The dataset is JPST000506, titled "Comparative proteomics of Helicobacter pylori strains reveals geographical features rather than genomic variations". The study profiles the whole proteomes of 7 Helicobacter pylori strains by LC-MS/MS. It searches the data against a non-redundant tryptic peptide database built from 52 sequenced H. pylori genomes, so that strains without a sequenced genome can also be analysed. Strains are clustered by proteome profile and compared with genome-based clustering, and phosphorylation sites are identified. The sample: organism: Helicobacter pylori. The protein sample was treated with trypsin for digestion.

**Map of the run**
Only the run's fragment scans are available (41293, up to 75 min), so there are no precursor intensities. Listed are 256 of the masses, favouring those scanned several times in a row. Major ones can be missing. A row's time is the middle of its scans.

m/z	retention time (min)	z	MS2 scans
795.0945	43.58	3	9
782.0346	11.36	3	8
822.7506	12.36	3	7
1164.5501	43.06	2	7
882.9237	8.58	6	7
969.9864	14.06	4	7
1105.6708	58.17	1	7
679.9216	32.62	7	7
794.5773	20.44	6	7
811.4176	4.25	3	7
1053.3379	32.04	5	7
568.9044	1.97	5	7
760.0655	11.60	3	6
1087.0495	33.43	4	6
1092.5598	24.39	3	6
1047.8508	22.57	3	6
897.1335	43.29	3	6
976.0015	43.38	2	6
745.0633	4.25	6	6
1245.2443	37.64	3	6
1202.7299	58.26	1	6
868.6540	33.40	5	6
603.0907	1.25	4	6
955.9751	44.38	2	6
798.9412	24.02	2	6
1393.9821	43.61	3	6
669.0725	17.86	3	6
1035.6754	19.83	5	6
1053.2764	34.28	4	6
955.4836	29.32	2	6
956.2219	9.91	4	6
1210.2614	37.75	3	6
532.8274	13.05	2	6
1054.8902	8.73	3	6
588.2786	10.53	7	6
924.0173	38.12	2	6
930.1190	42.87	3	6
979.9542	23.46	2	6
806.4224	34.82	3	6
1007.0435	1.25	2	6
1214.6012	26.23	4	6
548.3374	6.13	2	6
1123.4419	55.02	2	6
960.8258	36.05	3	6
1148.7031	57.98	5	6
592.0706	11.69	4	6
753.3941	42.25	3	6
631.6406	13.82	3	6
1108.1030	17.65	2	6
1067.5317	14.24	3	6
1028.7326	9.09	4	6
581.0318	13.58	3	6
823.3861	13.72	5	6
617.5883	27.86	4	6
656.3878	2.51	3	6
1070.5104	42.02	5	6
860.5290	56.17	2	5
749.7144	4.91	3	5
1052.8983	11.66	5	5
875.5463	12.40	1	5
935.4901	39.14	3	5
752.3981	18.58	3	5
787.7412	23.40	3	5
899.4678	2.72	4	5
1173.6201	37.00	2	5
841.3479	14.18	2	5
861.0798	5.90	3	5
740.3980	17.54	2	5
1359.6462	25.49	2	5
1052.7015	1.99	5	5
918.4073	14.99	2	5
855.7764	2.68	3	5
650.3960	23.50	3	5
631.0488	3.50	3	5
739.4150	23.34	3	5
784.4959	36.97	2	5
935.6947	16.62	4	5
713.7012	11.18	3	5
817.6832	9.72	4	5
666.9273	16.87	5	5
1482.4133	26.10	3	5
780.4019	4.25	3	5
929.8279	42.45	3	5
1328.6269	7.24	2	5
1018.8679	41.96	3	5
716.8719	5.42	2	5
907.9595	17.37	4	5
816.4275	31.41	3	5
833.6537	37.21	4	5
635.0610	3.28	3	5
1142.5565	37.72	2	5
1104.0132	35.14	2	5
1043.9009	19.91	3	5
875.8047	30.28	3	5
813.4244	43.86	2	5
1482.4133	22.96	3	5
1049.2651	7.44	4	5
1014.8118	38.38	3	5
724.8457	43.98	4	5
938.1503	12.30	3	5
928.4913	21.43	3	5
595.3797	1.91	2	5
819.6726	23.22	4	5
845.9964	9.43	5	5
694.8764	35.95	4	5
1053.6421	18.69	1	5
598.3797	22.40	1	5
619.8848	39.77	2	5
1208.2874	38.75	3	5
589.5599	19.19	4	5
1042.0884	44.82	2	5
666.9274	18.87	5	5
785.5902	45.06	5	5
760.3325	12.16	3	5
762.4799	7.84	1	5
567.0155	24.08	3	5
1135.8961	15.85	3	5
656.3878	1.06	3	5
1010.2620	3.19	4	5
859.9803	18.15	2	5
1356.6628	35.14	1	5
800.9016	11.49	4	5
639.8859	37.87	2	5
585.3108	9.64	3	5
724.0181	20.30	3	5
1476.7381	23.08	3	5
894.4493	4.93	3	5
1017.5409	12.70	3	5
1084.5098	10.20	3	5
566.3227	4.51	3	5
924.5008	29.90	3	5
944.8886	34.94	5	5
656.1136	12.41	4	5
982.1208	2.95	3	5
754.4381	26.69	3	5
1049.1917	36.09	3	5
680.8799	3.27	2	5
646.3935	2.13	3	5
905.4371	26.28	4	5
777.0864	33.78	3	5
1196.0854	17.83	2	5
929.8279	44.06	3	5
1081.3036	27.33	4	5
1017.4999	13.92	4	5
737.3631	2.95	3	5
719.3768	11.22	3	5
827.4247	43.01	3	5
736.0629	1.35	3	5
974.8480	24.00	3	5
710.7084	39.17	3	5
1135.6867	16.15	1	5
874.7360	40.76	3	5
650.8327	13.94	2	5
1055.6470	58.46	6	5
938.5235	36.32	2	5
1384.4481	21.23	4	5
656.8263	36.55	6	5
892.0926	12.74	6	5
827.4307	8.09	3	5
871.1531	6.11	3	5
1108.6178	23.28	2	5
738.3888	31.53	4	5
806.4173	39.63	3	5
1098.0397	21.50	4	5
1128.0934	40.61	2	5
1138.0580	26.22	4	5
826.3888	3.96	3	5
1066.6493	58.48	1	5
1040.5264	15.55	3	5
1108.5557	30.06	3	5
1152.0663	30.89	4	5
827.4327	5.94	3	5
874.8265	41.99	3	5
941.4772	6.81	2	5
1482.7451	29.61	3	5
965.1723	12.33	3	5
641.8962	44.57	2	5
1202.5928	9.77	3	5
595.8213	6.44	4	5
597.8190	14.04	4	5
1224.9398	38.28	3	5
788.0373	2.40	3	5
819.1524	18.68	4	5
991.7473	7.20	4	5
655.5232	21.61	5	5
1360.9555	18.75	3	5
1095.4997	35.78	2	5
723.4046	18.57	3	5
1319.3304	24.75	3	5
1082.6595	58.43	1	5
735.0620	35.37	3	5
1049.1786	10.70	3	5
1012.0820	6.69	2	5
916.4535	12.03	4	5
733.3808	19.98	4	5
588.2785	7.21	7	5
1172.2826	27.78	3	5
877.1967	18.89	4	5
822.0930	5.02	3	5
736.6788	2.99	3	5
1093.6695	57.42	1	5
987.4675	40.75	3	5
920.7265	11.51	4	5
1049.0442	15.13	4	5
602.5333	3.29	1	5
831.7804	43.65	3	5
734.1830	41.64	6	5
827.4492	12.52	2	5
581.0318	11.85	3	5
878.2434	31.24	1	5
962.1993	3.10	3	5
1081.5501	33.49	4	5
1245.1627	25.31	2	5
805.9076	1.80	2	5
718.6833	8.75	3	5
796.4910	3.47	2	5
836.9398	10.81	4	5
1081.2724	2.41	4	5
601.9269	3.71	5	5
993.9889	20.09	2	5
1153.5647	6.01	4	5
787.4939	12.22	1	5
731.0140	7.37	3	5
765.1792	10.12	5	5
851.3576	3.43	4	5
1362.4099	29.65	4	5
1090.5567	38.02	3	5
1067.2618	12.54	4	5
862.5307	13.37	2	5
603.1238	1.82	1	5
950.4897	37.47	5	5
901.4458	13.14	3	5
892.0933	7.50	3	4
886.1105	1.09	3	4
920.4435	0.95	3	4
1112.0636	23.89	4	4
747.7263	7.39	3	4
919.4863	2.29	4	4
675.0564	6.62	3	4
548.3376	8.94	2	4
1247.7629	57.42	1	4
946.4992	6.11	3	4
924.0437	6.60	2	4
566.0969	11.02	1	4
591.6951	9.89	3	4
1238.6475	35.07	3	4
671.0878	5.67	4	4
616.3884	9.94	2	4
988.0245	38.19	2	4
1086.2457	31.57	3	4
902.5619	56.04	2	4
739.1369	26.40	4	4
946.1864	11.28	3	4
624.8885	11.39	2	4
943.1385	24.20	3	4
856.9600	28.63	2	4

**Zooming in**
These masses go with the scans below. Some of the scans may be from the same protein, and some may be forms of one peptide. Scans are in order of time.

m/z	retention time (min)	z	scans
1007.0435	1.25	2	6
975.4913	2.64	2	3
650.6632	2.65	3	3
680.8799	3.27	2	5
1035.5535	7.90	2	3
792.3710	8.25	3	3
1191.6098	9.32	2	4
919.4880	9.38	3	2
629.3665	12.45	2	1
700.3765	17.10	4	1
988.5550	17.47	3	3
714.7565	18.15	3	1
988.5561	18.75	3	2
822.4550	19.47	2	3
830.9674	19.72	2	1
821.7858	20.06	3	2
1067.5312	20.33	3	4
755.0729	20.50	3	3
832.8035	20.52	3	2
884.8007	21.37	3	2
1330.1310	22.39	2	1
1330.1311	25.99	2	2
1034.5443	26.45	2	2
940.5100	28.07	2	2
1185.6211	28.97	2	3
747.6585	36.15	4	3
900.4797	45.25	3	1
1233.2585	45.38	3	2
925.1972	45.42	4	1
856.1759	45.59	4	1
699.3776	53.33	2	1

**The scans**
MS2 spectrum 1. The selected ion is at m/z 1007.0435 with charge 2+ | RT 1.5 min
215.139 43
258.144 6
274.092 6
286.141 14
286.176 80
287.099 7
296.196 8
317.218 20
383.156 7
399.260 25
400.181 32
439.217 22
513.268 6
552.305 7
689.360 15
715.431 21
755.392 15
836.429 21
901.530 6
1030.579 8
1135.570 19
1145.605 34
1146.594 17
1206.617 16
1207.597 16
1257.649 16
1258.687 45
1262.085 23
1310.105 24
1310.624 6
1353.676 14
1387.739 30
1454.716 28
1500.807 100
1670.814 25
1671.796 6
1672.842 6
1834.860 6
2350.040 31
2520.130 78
Top hit: INDGILELDESVGELVLGK
Conf.: 99%
Alternatives: -
Source protein: Phenylalanine--tRNA ligase beta subunit (pheT, P56145)
Identified fragments: 286.141 [DGI internal] | 287.099 [NDG internal] | 317.218 [y3] | 383.156 [b4-NH3] | 399.260 [y4-NH3] | 400.181 [b4] | 513.268 [b5] | 715.431 [y7] | 755.392 [b7] | 901.530 [y9] | 1030.579 [y10] | 1145.605 [y11] | 1258.687 [y12] | 1387.739 [y13] | 1500.807 [y14]

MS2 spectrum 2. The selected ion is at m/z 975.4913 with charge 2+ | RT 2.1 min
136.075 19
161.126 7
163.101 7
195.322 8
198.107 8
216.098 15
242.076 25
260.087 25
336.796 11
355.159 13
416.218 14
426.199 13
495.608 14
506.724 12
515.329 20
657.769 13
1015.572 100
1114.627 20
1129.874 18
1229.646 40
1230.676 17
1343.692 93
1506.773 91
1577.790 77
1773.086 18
Top hit: N[+0.9840]GSIAYNDVSNLWNIIR
Conf.: 90%
Alternatives: -
Source protein: Toxin (F7218_05675, A0A7K1P1H8)
Identified fragments: 136.075 [imm Y] | 242.076 [b3-H2O] | 260.087 [b3] | 355.159 [b4-H2O] | 426.199 [b5-H2O] | 515.329 [y4] | 1015.572 [y8] | 1114.627 [y9] | 1229.646 [y10] | 1343.692 [y11] | 1506.773 [y12] | 1577.790 [y13]

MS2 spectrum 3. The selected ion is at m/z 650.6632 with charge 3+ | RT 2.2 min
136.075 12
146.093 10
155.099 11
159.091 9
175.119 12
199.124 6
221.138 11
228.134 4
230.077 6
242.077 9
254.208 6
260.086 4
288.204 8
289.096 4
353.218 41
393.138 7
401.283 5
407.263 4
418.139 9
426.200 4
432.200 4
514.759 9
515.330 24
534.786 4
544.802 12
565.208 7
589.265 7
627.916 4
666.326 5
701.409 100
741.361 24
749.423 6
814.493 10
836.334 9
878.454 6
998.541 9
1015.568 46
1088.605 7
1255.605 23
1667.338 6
Same neutral mass as scan 2, at another charge and at about the same time. Shared peaks include that scan's b3, y4 and y8.
Top hit: N[+0.9840]GSIAYNDVSNLWNIIR
Conf.: 90%
Alternatives: -
Source protein: Toxin (F7218_05675, A0A7K1P1H8)
Identified fragments: 136.075 [imm Y] | 159.091 [imm W] | 175.119 [y1] | 228.134 [NL internal] | 230.077 [ND internal] | 242.077 [b3-H2O] | 260.086 [b3] | 288.204 [y2] | 393.138 [YND internal] | 401.283 [y3] | 426.200 [b5-H2O] | 515.330 [y4] | 589.265 [b6-H2O] | 701.409 [y5] | 814.493 [y6] | 836.334 [b8] | 998.541 [y8-NH3] | 1015.568 [y8]

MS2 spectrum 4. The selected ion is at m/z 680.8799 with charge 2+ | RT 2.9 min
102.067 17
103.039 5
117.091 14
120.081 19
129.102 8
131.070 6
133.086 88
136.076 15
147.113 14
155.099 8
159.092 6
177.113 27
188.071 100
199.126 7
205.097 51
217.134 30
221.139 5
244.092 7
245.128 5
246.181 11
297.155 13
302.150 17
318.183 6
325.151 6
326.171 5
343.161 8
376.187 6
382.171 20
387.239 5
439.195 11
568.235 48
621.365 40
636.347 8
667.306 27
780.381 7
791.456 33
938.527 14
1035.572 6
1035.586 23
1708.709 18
Top hit: [-17.0265]-QITPFGIFVEVK
Conf.: 99%
Alternatives: -
Source protein: a variant or close relative of Small ribosomal subunit protein bS1 (rpsA, P56008)
Identified fragments: 120.081 [imm F] | 129.102 [y1-H2O] | 147.113 [y1] | 246.181 [y2] | 302.150 [PFG internal] | 318.183 [FGI internal] | 326.171 [b3] | 376.187 [FVE internal] | 621.365 [y5] | 938.527 [y8] | 1035.586 [y9]

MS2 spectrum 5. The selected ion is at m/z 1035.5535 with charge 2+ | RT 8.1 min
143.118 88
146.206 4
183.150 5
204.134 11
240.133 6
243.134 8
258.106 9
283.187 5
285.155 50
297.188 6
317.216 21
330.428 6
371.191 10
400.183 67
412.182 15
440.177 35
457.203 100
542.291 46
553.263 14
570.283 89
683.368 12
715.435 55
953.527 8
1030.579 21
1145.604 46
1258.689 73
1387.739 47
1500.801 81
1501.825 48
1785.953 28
Against scan 1, the neutral mass is about 57.02 Da heavier. The peaks in common include that scan's y3, y7, y10, y11, y12, y13 and y14. Moved by the same mass: that scan's b4 to 457.203, b5 to 570.283.
Top hit: [+57.0215]-INDGILELDESVGELVLGK
Conf.: 60%
Alternatives: -
Source protein: Phenylalanine--tRNA ligase beta subunit (pheT, P56145), if the peptide is right
Identified fragments: 143.118 [a1] | 204.134 [y2] | 243.134 [LE internal] | 285.155 [b2] | 317.216 [y3] | 400.183 [b3] | 440.177 [b4-NH3] | 457.203 [b4] | 542.291 [a5] | 553.263 [b5-NH3] | 570.283 [b5] | 683.368 [b6] | 715.435 [y7] | 1030.579 [y10] | 1145.604 [y11] | 1258.689 [y12] | 1387.739 [y13] | 1500.801 [y14] | 1785.953 [y17]

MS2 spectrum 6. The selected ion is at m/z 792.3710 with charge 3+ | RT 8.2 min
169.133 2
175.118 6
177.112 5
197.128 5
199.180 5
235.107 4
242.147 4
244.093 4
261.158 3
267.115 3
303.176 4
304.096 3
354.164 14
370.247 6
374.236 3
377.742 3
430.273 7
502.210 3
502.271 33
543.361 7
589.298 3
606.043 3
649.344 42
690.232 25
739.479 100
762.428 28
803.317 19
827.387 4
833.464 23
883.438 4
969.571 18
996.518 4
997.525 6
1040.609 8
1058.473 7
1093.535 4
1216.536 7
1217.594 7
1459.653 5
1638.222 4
Top hit: [+57.0215]-MDEQELINEGYYAIFGAAGAR
Conf.: 65%
Alternatives: -
Source protein: Aconitate hydratase B (acnB, Q9ZL64), if the peptide is right
Identified fragments: 175.118 [y1] | 235.107 [YA internal] | 244.093 [NE internal] | 261.158 [IF internal] | 303.176 [y3] | 304.096 [b2] | 502.271 [y6] | 649.344 [y7] | 690.232 [b5] | 762.428 [y8] | 803.317 [b6] | 833.464 [y9] | 996.518 [y10] | 1216.536 [b10]

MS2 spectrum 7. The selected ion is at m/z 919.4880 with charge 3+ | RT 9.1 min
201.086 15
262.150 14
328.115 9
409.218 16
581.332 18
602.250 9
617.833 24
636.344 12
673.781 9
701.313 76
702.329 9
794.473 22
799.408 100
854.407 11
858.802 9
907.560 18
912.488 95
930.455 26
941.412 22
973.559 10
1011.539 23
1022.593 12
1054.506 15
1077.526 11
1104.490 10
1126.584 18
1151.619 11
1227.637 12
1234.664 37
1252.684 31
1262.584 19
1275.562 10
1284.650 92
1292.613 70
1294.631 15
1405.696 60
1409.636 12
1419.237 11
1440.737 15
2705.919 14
Top hit: [+57.0215]-KPAVILDLDETVLNTFDYAGYLTK
Conf.: 15%
Alternatives: K[+57.0215]PAVILDLDETVLNTFDYAGYLTK, probability 10%; KPAVILD[+57.0215]LDETVLNTFDYAGYLTK, probability 5%
Too few site-determining ions to place the modification firmly.
Source protein: 5'-nucleotidase, lipoprotein e(P4) family (RGC63_07010, A0A293V141), if the peptide is right
Identified fragments for the leading candidate: 581.332 [y5] | 617.833 [b11-H2O^2+] | 794.473 [b7] | 907.560 [b8] | 930.455 [y8] | 1022.593 [b9] | 1077.526 [y9] | 1151.619 [b10] | 1234.664 [b11-H2O] | 1252.684 [b11] | 1292.613 [y11] | 1405.696 [y12]

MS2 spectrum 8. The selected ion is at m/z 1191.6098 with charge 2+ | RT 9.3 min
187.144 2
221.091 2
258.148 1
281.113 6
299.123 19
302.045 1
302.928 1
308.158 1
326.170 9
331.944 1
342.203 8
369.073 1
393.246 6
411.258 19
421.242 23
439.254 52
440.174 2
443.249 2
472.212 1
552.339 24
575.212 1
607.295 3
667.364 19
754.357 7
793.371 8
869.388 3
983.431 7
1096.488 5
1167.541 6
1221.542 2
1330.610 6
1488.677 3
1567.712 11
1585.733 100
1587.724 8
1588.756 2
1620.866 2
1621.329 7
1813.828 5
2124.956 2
Top hit: QITIIDLPGTYALNDFTTEEK
Conf.: 90%
Alternatives: -
Source protein: Fe(2+) transporter FeoB (feoB, O25396)
Identified fragments: 258.148 [y2-H2O] | 326.170 [b3-NH3] | 342.203 [IID internal] | 439.254 [b4-NH3] | 443.249 [TIID internal] | 552.339 [b5-NH3] | 607.295 [y5] | 667.364 [b6-NH3] | 754.357 [y6] | 793.371 [y14^2+] | 869.388 [y7] | 983.431 [y8] | 1167.541 [y10] | 1330.610 [y11] | 1488.677 [y13] | 1567.712 [y14-H2O] | 1585.733 [y14] | 1813.828 [y16]

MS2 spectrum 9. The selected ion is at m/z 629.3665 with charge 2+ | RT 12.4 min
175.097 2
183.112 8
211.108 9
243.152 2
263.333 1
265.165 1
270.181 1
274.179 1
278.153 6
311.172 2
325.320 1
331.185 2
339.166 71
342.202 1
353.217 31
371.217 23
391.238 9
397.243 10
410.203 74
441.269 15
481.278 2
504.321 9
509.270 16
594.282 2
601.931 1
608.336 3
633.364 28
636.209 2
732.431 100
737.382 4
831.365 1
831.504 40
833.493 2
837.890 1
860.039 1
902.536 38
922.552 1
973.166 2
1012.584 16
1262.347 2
Top hit: QVQAVVEILMK
Conf.: 99%
Alternatives: -
Source protein: a variant or close relative of Aconitate hydratase B (acnB, Q9ZL64)
Identified fragments: 211.108 [b2-NH3] | 270.181 [AVV internal] | 278.153 [y2] | 339.166 [b3-NH3] | 342.202 [VEI internal] | 391.238 [y3] | 410.203 [b4-NH3] | 441.269 [VVEI internal] | 504.321 [y4] | 509.270 [b5-NH3] | 608.336 [b6-NH3] | 633.364 [y5] | 732.431 [y6] | 737.382 [b7-NH3] | 831.504 [y7] | 902.536 [y8] | 1012.584 [y9-H2O]

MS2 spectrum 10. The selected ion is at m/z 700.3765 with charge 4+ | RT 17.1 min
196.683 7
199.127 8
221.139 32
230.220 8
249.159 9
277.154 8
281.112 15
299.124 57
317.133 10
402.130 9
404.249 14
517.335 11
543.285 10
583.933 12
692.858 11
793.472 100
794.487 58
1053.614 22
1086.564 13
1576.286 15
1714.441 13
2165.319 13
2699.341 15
Top hit: LGIENKPAFDISAAC[+57.0215]TGFIYLLSVAK
Conf.: 60%
Alternatives: -
Source protein: Beta-ketoacyl-[acyl-carrier-protein] synthase III (fabH, O24994), if the peptide is right
Identified fragments: 404.249 [y4] | 517.335 [y5] | 543.285 [b10^2+] | 793.472 [y7] | 1053.614 [y9]

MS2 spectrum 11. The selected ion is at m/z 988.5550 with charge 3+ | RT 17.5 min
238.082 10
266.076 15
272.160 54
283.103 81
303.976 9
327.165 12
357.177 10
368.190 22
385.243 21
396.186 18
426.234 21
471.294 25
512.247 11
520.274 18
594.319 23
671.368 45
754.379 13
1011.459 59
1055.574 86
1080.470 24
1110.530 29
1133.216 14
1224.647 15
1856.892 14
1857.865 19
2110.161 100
Top hit: SALILENLPTQNALEILM[+15.9949]ALKPQELGK
Conf.: 60%
Alternatives: -
Source protein: MotE family protein (HK440_02155, A0AAE7AQ87), if the peptide is right
Identified fragments: 272.160 [b3] | 327.165 [PTQ internal] | 357.177 [LEN internal] | 385.243 [b4] | 426.234 [NLPT internal] | 512.247 [PTQNA internal] | 671.368 [y6] | 1055.574 [y19^2+] | 1224.647 [y22-H2O^2+] | 2110.161 [y19]

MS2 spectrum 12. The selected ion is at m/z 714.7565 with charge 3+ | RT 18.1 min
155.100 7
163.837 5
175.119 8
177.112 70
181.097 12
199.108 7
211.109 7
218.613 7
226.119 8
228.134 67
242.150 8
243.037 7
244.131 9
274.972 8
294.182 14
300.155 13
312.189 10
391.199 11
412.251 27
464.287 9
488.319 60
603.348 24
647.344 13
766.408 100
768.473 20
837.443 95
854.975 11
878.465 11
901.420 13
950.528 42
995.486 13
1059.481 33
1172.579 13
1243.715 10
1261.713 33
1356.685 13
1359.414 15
Top hit: ATALGLAVAIPTLIAYN[+0.9840]SLLR
Conf.: 90%
Alternatives: -
Source protein: Biopolymer transport protein ExbB (exbB, O25897)
Identified fragments: 175.119 [y1] | 181.097 [PT-H2O internal] | 199.108 [PT internal] | 226.119 [b3-H2O] | 242.150 [ALG internal] | 244.131 [b3] | 294.182 [IPT-H2O internal] | 312.189 [IPT internal] | 488.319 [y4] | 603.348 [y5] | 766.408 [y6] | 768.473 [b9] | 837.443 [y7] | 950.528 [y8] | 1243.715 [y11-H2O] | 1261.713 [y11]

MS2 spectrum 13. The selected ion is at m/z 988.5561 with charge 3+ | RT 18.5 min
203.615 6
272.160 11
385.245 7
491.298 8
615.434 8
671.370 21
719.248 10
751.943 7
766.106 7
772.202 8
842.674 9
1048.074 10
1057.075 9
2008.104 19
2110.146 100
Top hit: SALILENLPTQNALEILM[+15.9949]ALKPQELGK
Conf.: 60%
Alternatives: -
Source protein: MotE family protein (HK440_02155, A0AAE7AQ87), if the peptide is right
Identified fragments: 272.160 [b3] | 385.245 [b4] | 671.370 [y6] | 2110.146 [y19]

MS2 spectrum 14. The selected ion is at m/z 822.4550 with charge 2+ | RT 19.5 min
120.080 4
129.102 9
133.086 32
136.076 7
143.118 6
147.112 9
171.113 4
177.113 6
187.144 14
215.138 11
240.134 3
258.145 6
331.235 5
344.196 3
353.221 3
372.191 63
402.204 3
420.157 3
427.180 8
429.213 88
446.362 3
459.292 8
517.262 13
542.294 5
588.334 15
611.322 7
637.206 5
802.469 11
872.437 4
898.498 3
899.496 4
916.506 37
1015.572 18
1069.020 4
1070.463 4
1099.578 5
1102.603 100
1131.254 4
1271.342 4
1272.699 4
Top hit: [-17.0265]-QFIGLSVNTLEQALK
Conf.: 99%
Alternatives: -
Source protein: Thiamine-phosphate synthase (thiE, O25514)
Identified fragments: 120.080 [imm F] | 129.102 [y1-H2O] | 143.118 [IG-CO internal] | 147.112 [y1] | 171.113 [IG internal] | 187.144 [TL-CO internal] | 215.138 [TL internal] | 240.134 [GLS-H2O internal] | 258.145 [GLS internal] | 331.235 [y3] | 344.196 [a3] | 372.191 [b3] | 429.213 [b4] | 459.292 [y4] | 542.294 [b5] | 588.334 [y5] | 611.322 [b6-H2O] | 802.469 [y7] | 898.498 [y8-H2O] | 899.496 [y8-H2O M+1] | 916.506 [y8] | 1015.572 [y9] | 1102.603 [y10] | 1272.699 [y12]

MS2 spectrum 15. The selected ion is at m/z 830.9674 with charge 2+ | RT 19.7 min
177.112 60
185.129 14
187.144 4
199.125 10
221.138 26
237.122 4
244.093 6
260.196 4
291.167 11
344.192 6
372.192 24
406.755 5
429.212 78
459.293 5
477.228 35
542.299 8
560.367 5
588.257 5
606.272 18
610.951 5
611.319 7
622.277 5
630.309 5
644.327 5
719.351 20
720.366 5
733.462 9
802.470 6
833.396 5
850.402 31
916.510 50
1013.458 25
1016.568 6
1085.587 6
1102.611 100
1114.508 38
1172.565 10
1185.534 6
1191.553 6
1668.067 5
Relative to scan 14, the neutral mass is about 17.02 Da heavier. The peaks in common include that scan's y4, y7, y8 and y10.
Top hit: QFIGLSVNTLEQALK
Conf.: 90%
Alternatives: -
Source protein: Thiamine-phosphate synthase (thiE, O25514)
Identified fragments: 185.129 [AL internal] | 260.196 [y2] | 372.192 [b3-NH3] | 429.212 [b4-NH3] | 459.293 [y4] | 542.299 [b5-NH3] | 802.470 [y7] | 916.510 [y8] | 1085.587 [y10-NH3] | 1102.611 [y10]

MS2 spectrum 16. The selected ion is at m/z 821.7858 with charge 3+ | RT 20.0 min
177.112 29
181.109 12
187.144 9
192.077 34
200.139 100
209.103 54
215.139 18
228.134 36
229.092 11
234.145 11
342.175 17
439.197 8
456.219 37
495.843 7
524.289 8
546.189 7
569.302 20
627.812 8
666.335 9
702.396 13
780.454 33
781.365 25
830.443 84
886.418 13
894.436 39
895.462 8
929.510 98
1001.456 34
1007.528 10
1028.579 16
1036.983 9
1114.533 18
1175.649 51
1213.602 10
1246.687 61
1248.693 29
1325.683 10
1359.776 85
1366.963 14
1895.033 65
Top hit: [+57.0215]-GLNNIYTATVLAFVVGAQEAAKR
Conf.: 70%
Alternatives: -
Source protein: Enoyl-ACP reductase (HGK51_02195, A0ABD7CBZ4), if the peptide is right
Identified fragments: 200.139 [a2] | 228.134 [b2] | 229.092 [NN internal] | 342.175 [b3] | 439.197 [b4-NH3] | 456.219 [b4] | 569.302 [b5] | 702.396 [y6] | 780.454 [y15^2+] | 830.443 [y8] | 929.510 [y9] | 1028.579 [y10] | 1175.649 [y11] | 1246.687 [y12] | 1359.776 [y13] | 1895.033 [y18]

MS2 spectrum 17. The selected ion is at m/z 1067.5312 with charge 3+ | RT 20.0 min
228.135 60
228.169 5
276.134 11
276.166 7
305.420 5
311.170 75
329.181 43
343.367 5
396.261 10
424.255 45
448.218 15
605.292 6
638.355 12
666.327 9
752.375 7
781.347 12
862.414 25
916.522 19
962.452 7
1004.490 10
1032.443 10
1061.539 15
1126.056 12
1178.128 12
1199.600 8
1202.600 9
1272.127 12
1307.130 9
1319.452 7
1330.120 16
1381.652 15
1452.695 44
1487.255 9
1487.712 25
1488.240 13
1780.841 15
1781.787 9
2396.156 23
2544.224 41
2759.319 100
Top hit: [+57.0215]-VATLTDFGAFLNLGGVDGLLHNHDAFWDK
Conf.: 40%
Alternatives: -
Source protein: Small ribosomal subunit protein bS1 (rpsA, P56008), if the peptide is right
Identified fragments: 228.135 [b2] | 276.134 [FGA internal] | 311.170 [b3-H2O] | 329.181 [b3] | 424.255 [b4-H2O] | 448.218 [y3] | 666.327 [y5] | 781.347 [y6] | 862.414 [b8] | 1004.490 [y18^2+] | 1032.443 [y8] | 1061.539 [prec-H2O^3+] | 1126.056 [y20-NH3^2+] | 1272.127 [y23^2+] | 1452.695 [y12] | 1487.255 [y27^2+] | 1780.841 [y16] | 2396.156 [y22] | 2759.319 [y25]

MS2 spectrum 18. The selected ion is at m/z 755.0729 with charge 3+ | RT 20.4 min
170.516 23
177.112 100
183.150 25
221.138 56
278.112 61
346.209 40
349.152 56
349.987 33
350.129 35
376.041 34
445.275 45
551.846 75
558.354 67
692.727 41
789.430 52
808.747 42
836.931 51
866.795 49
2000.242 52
Top hit: YDAQIVSVDSMAQALLLVAQK
Conf.: 60%
Alternatives: -
Source protein: Amino acid ABC transporter substrate-binding protein (HG562_04725, A0AAE7P9K7), if the peptide is right
Identified fragments: 346.209 [y3] | 350.129 [b3] | 445.275 [y4] | 558.354 [y5]

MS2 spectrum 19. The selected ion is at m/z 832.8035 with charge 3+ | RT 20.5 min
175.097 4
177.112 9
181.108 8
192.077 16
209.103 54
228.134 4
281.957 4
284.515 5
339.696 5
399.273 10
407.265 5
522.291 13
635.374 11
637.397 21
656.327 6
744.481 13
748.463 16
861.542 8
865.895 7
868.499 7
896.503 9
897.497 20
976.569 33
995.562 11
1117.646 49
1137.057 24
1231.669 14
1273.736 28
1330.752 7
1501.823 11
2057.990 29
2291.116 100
Top hit: KINAPIC[+57.0215]VVGNGPSLDLLLDFLK
Conf.: 99%
Alternatives: -
Source protein: PH domain-containing protein (HPKE_06270, A0A7G1HM74)
Identified fragments: 407.265 [y3] | 522.291 [y4] | 635.374 [y5] | 637.397 [b6] | 748.463 [y6] | 861.542 [y7] | 868.499 [a8] | 896.503 [b8] | 976.569 [y8] | 995.562 [b9] | 1273.736 [y11] | 1330.752 [y12] | 1501.823 [y14]

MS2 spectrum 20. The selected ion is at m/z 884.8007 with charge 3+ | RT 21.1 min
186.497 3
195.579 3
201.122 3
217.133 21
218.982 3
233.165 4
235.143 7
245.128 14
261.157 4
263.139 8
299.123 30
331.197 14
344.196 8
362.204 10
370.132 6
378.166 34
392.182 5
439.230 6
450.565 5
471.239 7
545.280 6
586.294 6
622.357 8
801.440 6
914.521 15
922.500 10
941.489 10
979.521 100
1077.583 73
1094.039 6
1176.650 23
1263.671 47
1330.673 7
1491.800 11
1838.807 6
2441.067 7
Top hit: LFPNNINQFIEPFVGGGSVFLNTK
Conf.: 90%
Alternatives: -
Source protein: Site-specific DNA-methyltransferase (adenine-specific) (F7209_02505, A0ABD6HLI9)
Identified fragments: 233.165 [a2] | 261.157 [b2] | 344.196 [y3-H2O] | 362.204 [y3] | 439.230 [PNNI internal] | 586.294 [b5] | 622.357 [y5] | 922.500 [y9] | 941.489 [b8] | 979.521 [y10] | 1330.673 [b11]

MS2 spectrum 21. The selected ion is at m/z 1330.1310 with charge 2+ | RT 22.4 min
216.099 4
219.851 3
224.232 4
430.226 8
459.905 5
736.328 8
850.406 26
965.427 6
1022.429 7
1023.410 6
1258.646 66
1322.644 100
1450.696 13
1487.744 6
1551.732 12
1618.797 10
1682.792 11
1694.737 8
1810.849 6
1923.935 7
Top hit: ITNEMFIQMTQPIFDSLM[+15.9949]NVDR
Conf.: 90%
Alternatives: -
Source protein: a variant or close relative of Tumor necrosis factor alpha-inducing protein (B0X41_04815, A0A1V3BF18)
Identified fragments: 216.099 [TN internal] | 736.328 [b6] | 850.406 [y7] | 965.427 [y8] | 1258.646 [y11-CH4SO] | 1322.644 [y11] | 1450.696 [y12] | 1487.744 [y13-CH4SO] | 1551.732 [y13] | 1682.792 [y14] | 1810.849 [y15] | 1923.935 [y16]

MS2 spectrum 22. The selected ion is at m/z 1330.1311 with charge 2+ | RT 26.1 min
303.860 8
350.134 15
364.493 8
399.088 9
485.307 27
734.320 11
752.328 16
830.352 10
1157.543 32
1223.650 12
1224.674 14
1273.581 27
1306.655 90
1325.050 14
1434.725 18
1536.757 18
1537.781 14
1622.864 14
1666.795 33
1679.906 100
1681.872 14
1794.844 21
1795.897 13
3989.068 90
Top hit: ITNEM[+15.9949]FIQMTQPIFDSLMNVDR
Conf.: 90%
Alternatives: -
Source protein: a variant or close relative of Tumor necrosis factor alpha-inducing protein (B0X41_04815, A0A1V3BF18)
Identified fragments: 350.134 [FDS internal] | 734.320 [b6-H2O] | 752.328 [b6] | 1157.543 [y19-NH3^2+] | 1273.581 [y21^2+] | 1306.655 [y11] | 1434.725 [y12] | 1666.795 [y14] | 1794.844 [y15]

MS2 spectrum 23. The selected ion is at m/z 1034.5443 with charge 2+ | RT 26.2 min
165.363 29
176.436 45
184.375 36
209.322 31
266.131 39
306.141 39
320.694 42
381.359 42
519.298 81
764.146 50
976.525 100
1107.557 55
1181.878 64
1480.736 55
Top hit: SFALGLMQIMPFNVGPFAK
Conf.: 60%
Alternatives: -
Source protein: Lytic transglycosylase domain-containing protein (HGK51_03165, A0ABD7CCZ3), if the peptide is right
Identified fragments: 306.141 [b3] | 519.298 [y5] | 976.525 [y9] | 1107.557 [y10]

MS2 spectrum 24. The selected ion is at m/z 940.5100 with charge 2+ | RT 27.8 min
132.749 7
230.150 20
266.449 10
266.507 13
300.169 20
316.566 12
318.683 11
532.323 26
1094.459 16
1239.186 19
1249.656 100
Top hit: WLFLAPLAGYTDLPFR
Conf.: 60%
Alternatives: -
Source protein: Probable tRNA-dihydrouridine synthase (dus, O25427), if the peptide is right
Identified fragments: 300.169 [b2] | 532.323 [y4] | 1249.656 [y11]

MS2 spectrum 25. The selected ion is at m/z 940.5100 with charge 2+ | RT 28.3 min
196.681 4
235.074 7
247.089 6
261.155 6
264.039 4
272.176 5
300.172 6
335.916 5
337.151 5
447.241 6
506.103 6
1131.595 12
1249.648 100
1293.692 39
Top hit: WLFLAPLAGYTDLPFR
Conf.: 60%
Alternatives: -
Source protein: Probable tRNA-dihydrouridine synthase (dus, O25427), if the peptide is right
Identified fragments: 272.176 [a2] | 300.172 [b2] | 447.241 [b3] | 1249.648 [y11]

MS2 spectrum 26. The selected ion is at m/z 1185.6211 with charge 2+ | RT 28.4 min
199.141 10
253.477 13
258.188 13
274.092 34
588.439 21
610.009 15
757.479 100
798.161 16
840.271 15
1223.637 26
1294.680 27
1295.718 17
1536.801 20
Top hit: DLSEYLLLEASYTDPISLSLK
Conf.: 60%
Alternatives: -
Source protein: a variant or close relative of Phenylalanine--tRNA ligase beta subunit (pheT, P56145), if the peptide is right
Identified fragments: 757.479 [y7] | 1223.637 [y11] | 1294.680 [y12] | 1536.801 [y14]

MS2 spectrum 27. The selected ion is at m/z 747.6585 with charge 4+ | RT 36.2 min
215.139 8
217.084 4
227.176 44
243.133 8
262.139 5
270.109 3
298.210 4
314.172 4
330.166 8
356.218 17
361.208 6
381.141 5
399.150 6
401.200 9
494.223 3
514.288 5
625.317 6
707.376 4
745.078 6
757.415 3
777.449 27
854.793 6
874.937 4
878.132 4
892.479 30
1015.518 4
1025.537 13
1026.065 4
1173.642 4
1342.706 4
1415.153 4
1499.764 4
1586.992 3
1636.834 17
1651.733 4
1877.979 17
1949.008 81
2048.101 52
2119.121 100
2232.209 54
Top hit: ILEASELLAVAIQHEIDHLN[+0.9840]GVLFVDK
Conf.: 99%
Alternatives: -
Source protein: Peptide deformylase (def, Q9ZL51)
Identified fragments: 215.139 [LE-CO internal] | 217.084 [SE internal] | 227.176 [b2] | 243.133 [LE internal] | 262.139 [y2] | 314.172 [LEA internal] | 330.166 [SEL internal] | 356.218 [b3] | 361.208 [y3] | 401.200 [LEAS internal] | 514.288 [b5] | 625.317 [b6-H2O] | 777.449 [y7] | 878.132 [y24^3+] | 892.479 [y8] | 1499.764 [y13] | 1636.834 [y14] | 1877.979 [y16] | 1949.008 [y17] | 2048.101 [y18] | 2119.121 [y19] | 2232.209 [y20]

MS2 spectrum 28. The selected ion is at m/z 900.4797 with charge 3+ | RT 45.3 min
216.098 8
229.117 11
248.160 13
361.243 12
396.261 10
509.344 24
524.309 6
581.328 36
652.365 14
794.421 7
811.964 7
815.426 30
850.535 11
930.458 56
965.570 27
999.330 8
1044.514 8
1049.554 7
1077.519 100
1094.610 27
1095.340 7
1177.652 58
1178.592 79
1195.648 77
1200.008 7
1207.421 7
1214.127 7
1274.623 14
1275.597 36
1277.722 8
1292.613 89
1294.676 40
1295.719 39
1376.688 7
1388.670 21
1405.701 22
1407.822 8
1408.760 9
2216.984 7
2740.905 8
Top hit: KPAVILDLDETVLNTFDYAGYLTK
Conf.: 99%
Alternatives: -
Source protein: 5'-nucleotidase, lipoprotein e(P4) family (RGC63_07010, A0A293V141)
Identified fragments: 216.098 [NT internal] | 229.117 [LD internal] | 248.160 [y2] | 361.243 [y3] | 396.261 [b4] | 509.344 [b5] | 524.309 [y4] | 581.328 [y5] | 652.365 [y6] | 811.964 [b15^2+] | 815.426 [y7] | 850.535 [b8] | 930.458 [y8] | 965.570 [b9] | 1077.519 [y9] | 1094.610 [b10] | 1177.652 [b11-H2O] | 1178.592 [y10] | 1195.648 [b11] | 1274.623 [y11-H2O] | 1275.597 [y11-NH3] | 1292.613 [y11] | 1388.670 [y12-NH3] | 1405.701 [y12] | 1407.822 [b13]

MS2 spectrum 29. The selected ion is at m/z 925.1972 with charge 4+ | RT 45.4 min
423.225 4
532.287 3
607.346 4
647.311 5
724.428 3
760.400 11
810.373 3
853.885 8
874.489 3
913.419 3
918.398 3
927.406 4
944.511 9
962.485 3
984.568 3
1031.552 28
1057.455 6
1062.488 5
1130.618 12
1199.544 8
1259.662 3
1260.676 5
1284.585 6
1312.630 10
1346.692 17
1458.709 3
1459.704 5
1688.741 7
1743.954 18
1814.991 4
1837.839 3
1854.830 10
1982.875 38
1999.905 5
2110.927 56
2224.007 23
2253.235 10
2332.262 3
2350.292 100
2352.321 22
Top hit: VREFTQDDAHIFC[+57.0215]SFEQIQSEVSAILDFTHK
Conf.: 99%
Alternatives: -
Source protein: Threonine--tRNA ligase (thrS, P56071)
Identified fragments: 532.287 [b4] | 647.311 [y5] | 760.400 [y6] | 810.373 [b13^2+] | 853.885 [b14^2+] | 927.406 [b15^2+] | 944.511 [y8] | 1031.552 [y9] | 1062.488 [b9] | 1130.618 [y10] | 1199.544 [b10] | 1259.662 [y11] | 1260.676 [y11 M+1] | 1284.585 [b21^2+] | 1312.630 [b11] | 1346.692 [y12] | 1459.704 [b12] | 1688.741 [b14-H2O] | 1982.875 [b16] | 2110.927 [b17] | 2224.007 [b18]

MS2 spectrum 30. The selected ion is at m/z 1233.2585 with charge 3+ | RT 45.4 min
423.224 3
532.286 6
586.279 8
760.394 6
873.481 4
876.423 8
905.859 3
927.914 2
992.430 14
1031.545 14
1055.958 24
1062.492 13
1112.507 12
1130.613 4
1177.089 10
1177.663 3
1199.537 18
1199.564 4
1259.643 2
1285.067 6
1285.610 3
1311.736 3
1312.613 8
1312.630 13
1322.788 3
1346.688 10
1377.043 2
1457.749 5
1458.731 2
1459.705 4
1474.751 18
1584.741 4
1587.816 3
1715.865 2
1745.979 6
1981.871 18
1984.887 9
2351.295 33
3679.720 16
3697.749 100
The same neutral mass as scan 29, in a different charge state and at about the same time. The peaks in common include scan 29's b10, b11, b12, y6, y9, y10, y11 and y12.
Top hit: VREFTQDDAHIFC[+57.0215]SFEQIQSEVSAILDFTHK
Conf.: 99%
Alternatives: -
Source protein: Threonine--tRNA ligase (thrS, P56071)
Identified fragments: 532.286 [b4] | 760.394 [y6] | 873.481 [y7] | 876.423 [b7] | 1031.545 [y9] | 1055.958 [b17^2+] | 1062.492 [b9] | 1112.507 [b18^2+] | 1130.613 [y10] | 1199.537 [b10] | 1259.643 [y11] | 1312.630 [b11] | 1346.688 [y12] | 1457.749 [y13-NH3] | 1459.705 [b12] | 1474.751 [y13] | 1587.816 [y14] | 1715.865 [y15] | 3697.749 [prec]

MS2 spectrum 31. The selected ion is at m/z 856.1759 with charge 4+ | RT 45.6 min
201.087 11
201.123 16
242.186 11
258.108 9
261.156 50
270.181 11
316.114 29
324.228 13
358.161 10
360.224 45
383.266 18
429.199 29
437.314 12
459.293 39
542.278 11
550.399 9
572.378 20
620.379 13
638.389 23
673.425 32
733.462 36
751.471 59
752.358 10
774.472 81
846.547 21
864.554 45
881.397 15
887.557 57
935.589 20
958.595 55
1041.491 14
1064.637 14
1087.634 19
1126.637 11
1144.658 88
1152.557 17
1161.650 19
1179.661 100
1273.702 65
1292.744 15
Top hit: [+57.0215]-VILVAPTAGAGDLQTDWEDFLGTLEASDFANK
Conf.: 35%
Alternatives: -
Source protein: Flavodoxin (fldA, Q9ZK53), if the peptide is right
Identified fragments: 242.186 [a2] | 261.156 [y2] | 270.181 [b2] | 383.266 [b3] | 733.462 [b7-H2O] | 751.471 [b7] | 752.358 [y7] | 881.397 [y8] | 1152.557 [y11]

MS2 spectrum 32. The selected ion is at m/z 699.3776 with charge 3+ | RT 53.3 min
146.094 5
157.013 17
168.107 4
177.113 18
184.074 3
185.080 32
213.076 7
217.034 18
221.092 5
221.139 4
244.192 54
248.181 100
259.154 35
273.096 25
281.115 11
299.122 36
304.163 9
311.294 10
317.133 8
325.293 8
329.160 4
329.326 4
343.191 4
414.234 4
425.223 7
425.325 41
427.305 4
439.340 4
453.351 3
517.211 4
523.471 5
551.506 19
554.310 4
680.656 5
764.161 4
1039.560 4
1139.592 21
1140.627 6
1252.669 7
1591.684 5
Top hit: no confident match

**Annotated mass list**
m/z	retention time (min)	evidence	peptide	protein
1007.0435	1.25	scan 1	INDGILELDESVGELVLGK	pheT
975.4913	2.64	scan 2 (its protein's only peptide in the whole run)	N[+0.9840]GSIAYNDVSNLWNIIR	Toxin (A0A7K1P1H8) (rests on one peptide)
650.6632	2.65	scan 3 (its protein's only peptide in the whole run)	N[+0.9840]GSIAYNDVSNLWNIIR	Toxin (A0A7K1P1H8) (rests on one peptide)
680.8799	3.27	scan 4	[-17.0265]-QITPFGIFVEVK	a variant or close relative of rpsA
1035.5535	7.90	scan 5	[+57.0215]-INDGILELDESVGELVLGK (uncertain)	pheT, if the peptide is right
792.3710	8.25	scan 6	[+57.0215]-MDEQELINEGYYAIFGAAGAR (uncertain)	acnB, if the peptide is right
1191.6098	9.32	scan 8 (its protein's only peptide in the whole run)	QITIIDLPGTYALNDFTTEEK	feoB (rests on one peptide)
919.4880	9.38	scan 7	[+57.0215]-KPAVILDLDETVLNTFDYAGYLTK (only a guess)	5'-nucleotidase, lipoprotein e(P4) family (A0A293V141), if the peptide is right
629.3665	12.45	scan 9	QVQAVVEILMK	a variant or close relative of acnB
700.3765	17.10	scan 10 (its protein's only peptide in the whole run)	LGIENKPAFDISAAC[+57.0215]TGFIYLLSVAK (uncertain)	fabH, if the peptide is right (rests on one peptide)
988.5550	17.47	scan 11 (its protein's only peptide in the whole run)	SALILENLPTQNALEILM[+15.9949]ALKPQELGK (uncertain)	MotE family protein (A0AAE7AQ87), if the peptide is right (rests on one peptide)
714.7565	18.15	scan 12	ATALGLAVAIPTLIAYN[+0.9840]SLLR	exbB
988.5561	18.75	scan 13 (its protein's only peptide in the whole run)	SALILENLPTQNALEILM[+15.9949]ALKPQELGK (uncertain)	MotE family protein (A0AAE7AQ87), if the peptide is right (rests on one peptide)
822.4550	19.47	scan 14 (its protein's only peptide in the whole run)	[-17.0265]-QFIGLSVNTLEQALK	thiE (rests on one peptide)
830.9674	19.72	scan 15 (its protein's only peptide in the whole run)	QFIGLSVNTLEQALK	thiE (rests on one peptide)
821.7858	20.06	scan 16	[+57.0215]-GLNNIYTATVLAFVVGAQEAAKR (uncertain)	Enoyl-ACP reductase (A0ABD7CBZ4), if the peptide is right
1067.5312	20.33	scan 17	[+57.0215]-VATLTDFGAFLNLGGVDGLLHNHDAFWDK (only a guess)	rpsA, if the peptide is right
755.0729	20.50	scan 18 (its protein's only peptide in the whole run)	YDAQIVSVDSMAQALLLVAQK (uncertain)	Amino acid ABC transporter substrate-binding protein (A0AAE7P9K7), if the peptide is right (rests on one peptide)
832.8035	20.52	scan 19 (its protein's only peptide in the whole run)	KINAPIC[+57.0215]VVGNGPSLDLLLDFLK	PH domain-containing protein (A0A7G1HM74) (rests on one peptide)
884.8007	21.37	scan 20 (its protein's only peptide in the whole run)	LFPNNINQFIEPFVGGGSVFLNTK	Site-specific DNA-methyltransferase (adenine-specific) (A0ABD6HLI9) (rests on one peptide)
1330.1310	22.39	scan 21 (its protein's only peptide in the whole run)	ITNEMFIQMTQPIFDSLM[+15.9949]NVDR	a variant or close relative of Tumor necrosis factor alpha-inducing protein (A0A1V3BF18) (rests on one peptide)
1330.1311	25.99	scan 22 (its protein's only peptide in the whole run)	ITNEM[+15.9949]FIQMTQPIFDSLMNVDR	a variant or close relative of Tumor necrosis factor alpha-inducing protein (A0A1V3BF18) (rests on one peptide)
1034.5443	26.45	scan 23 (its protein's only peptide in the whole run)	SFALGLMQIMPFNVGPFAK (uncertain)	Lytic transglycosylase domain-containing protein (A0ABD7CCZ3), if the peptide is right (rests on one peptide)
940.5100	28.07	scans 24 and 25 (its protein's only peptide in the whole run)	WLFLAPLAGYTDLPFR (uncertain)	dus, if the peptide is right (rests on one peptide)
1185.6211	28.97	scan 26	DLSEYLLLEASYTDPISLSLK (uncertain)	a variant or close relative of pheT, if the peptide is right
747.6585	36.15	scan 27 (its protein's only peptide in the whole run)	ILEASELLAVAIQHEIDHLN[+0.9840]GVLFVDK	def (rests on one peptide)
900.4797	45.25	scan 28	KPAVILDLDETVLNTFDYAGYLTK	5'-nucleotidase, lipoprotein e(P4) family (A0A293V141)
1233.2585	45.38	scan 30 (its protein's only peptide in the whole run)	VREFTQDDAHIFC[+57.0215]SFEQIQSEVSAILDFTHK	thrS (rests on one peptide)
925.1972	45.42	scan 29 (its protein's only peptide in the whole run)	VREFTQDDAHIFC[+57.0215]SFEQIQSEVSAILDFTHK	thrS (rests on one peptide)
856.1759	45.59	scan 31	[+57.0215]-VILVAPTAGAGDLQTDWEDFLGTLEASDFANK (only a guess)	fldA, if the peptide is right
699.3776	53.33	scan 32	unknown	-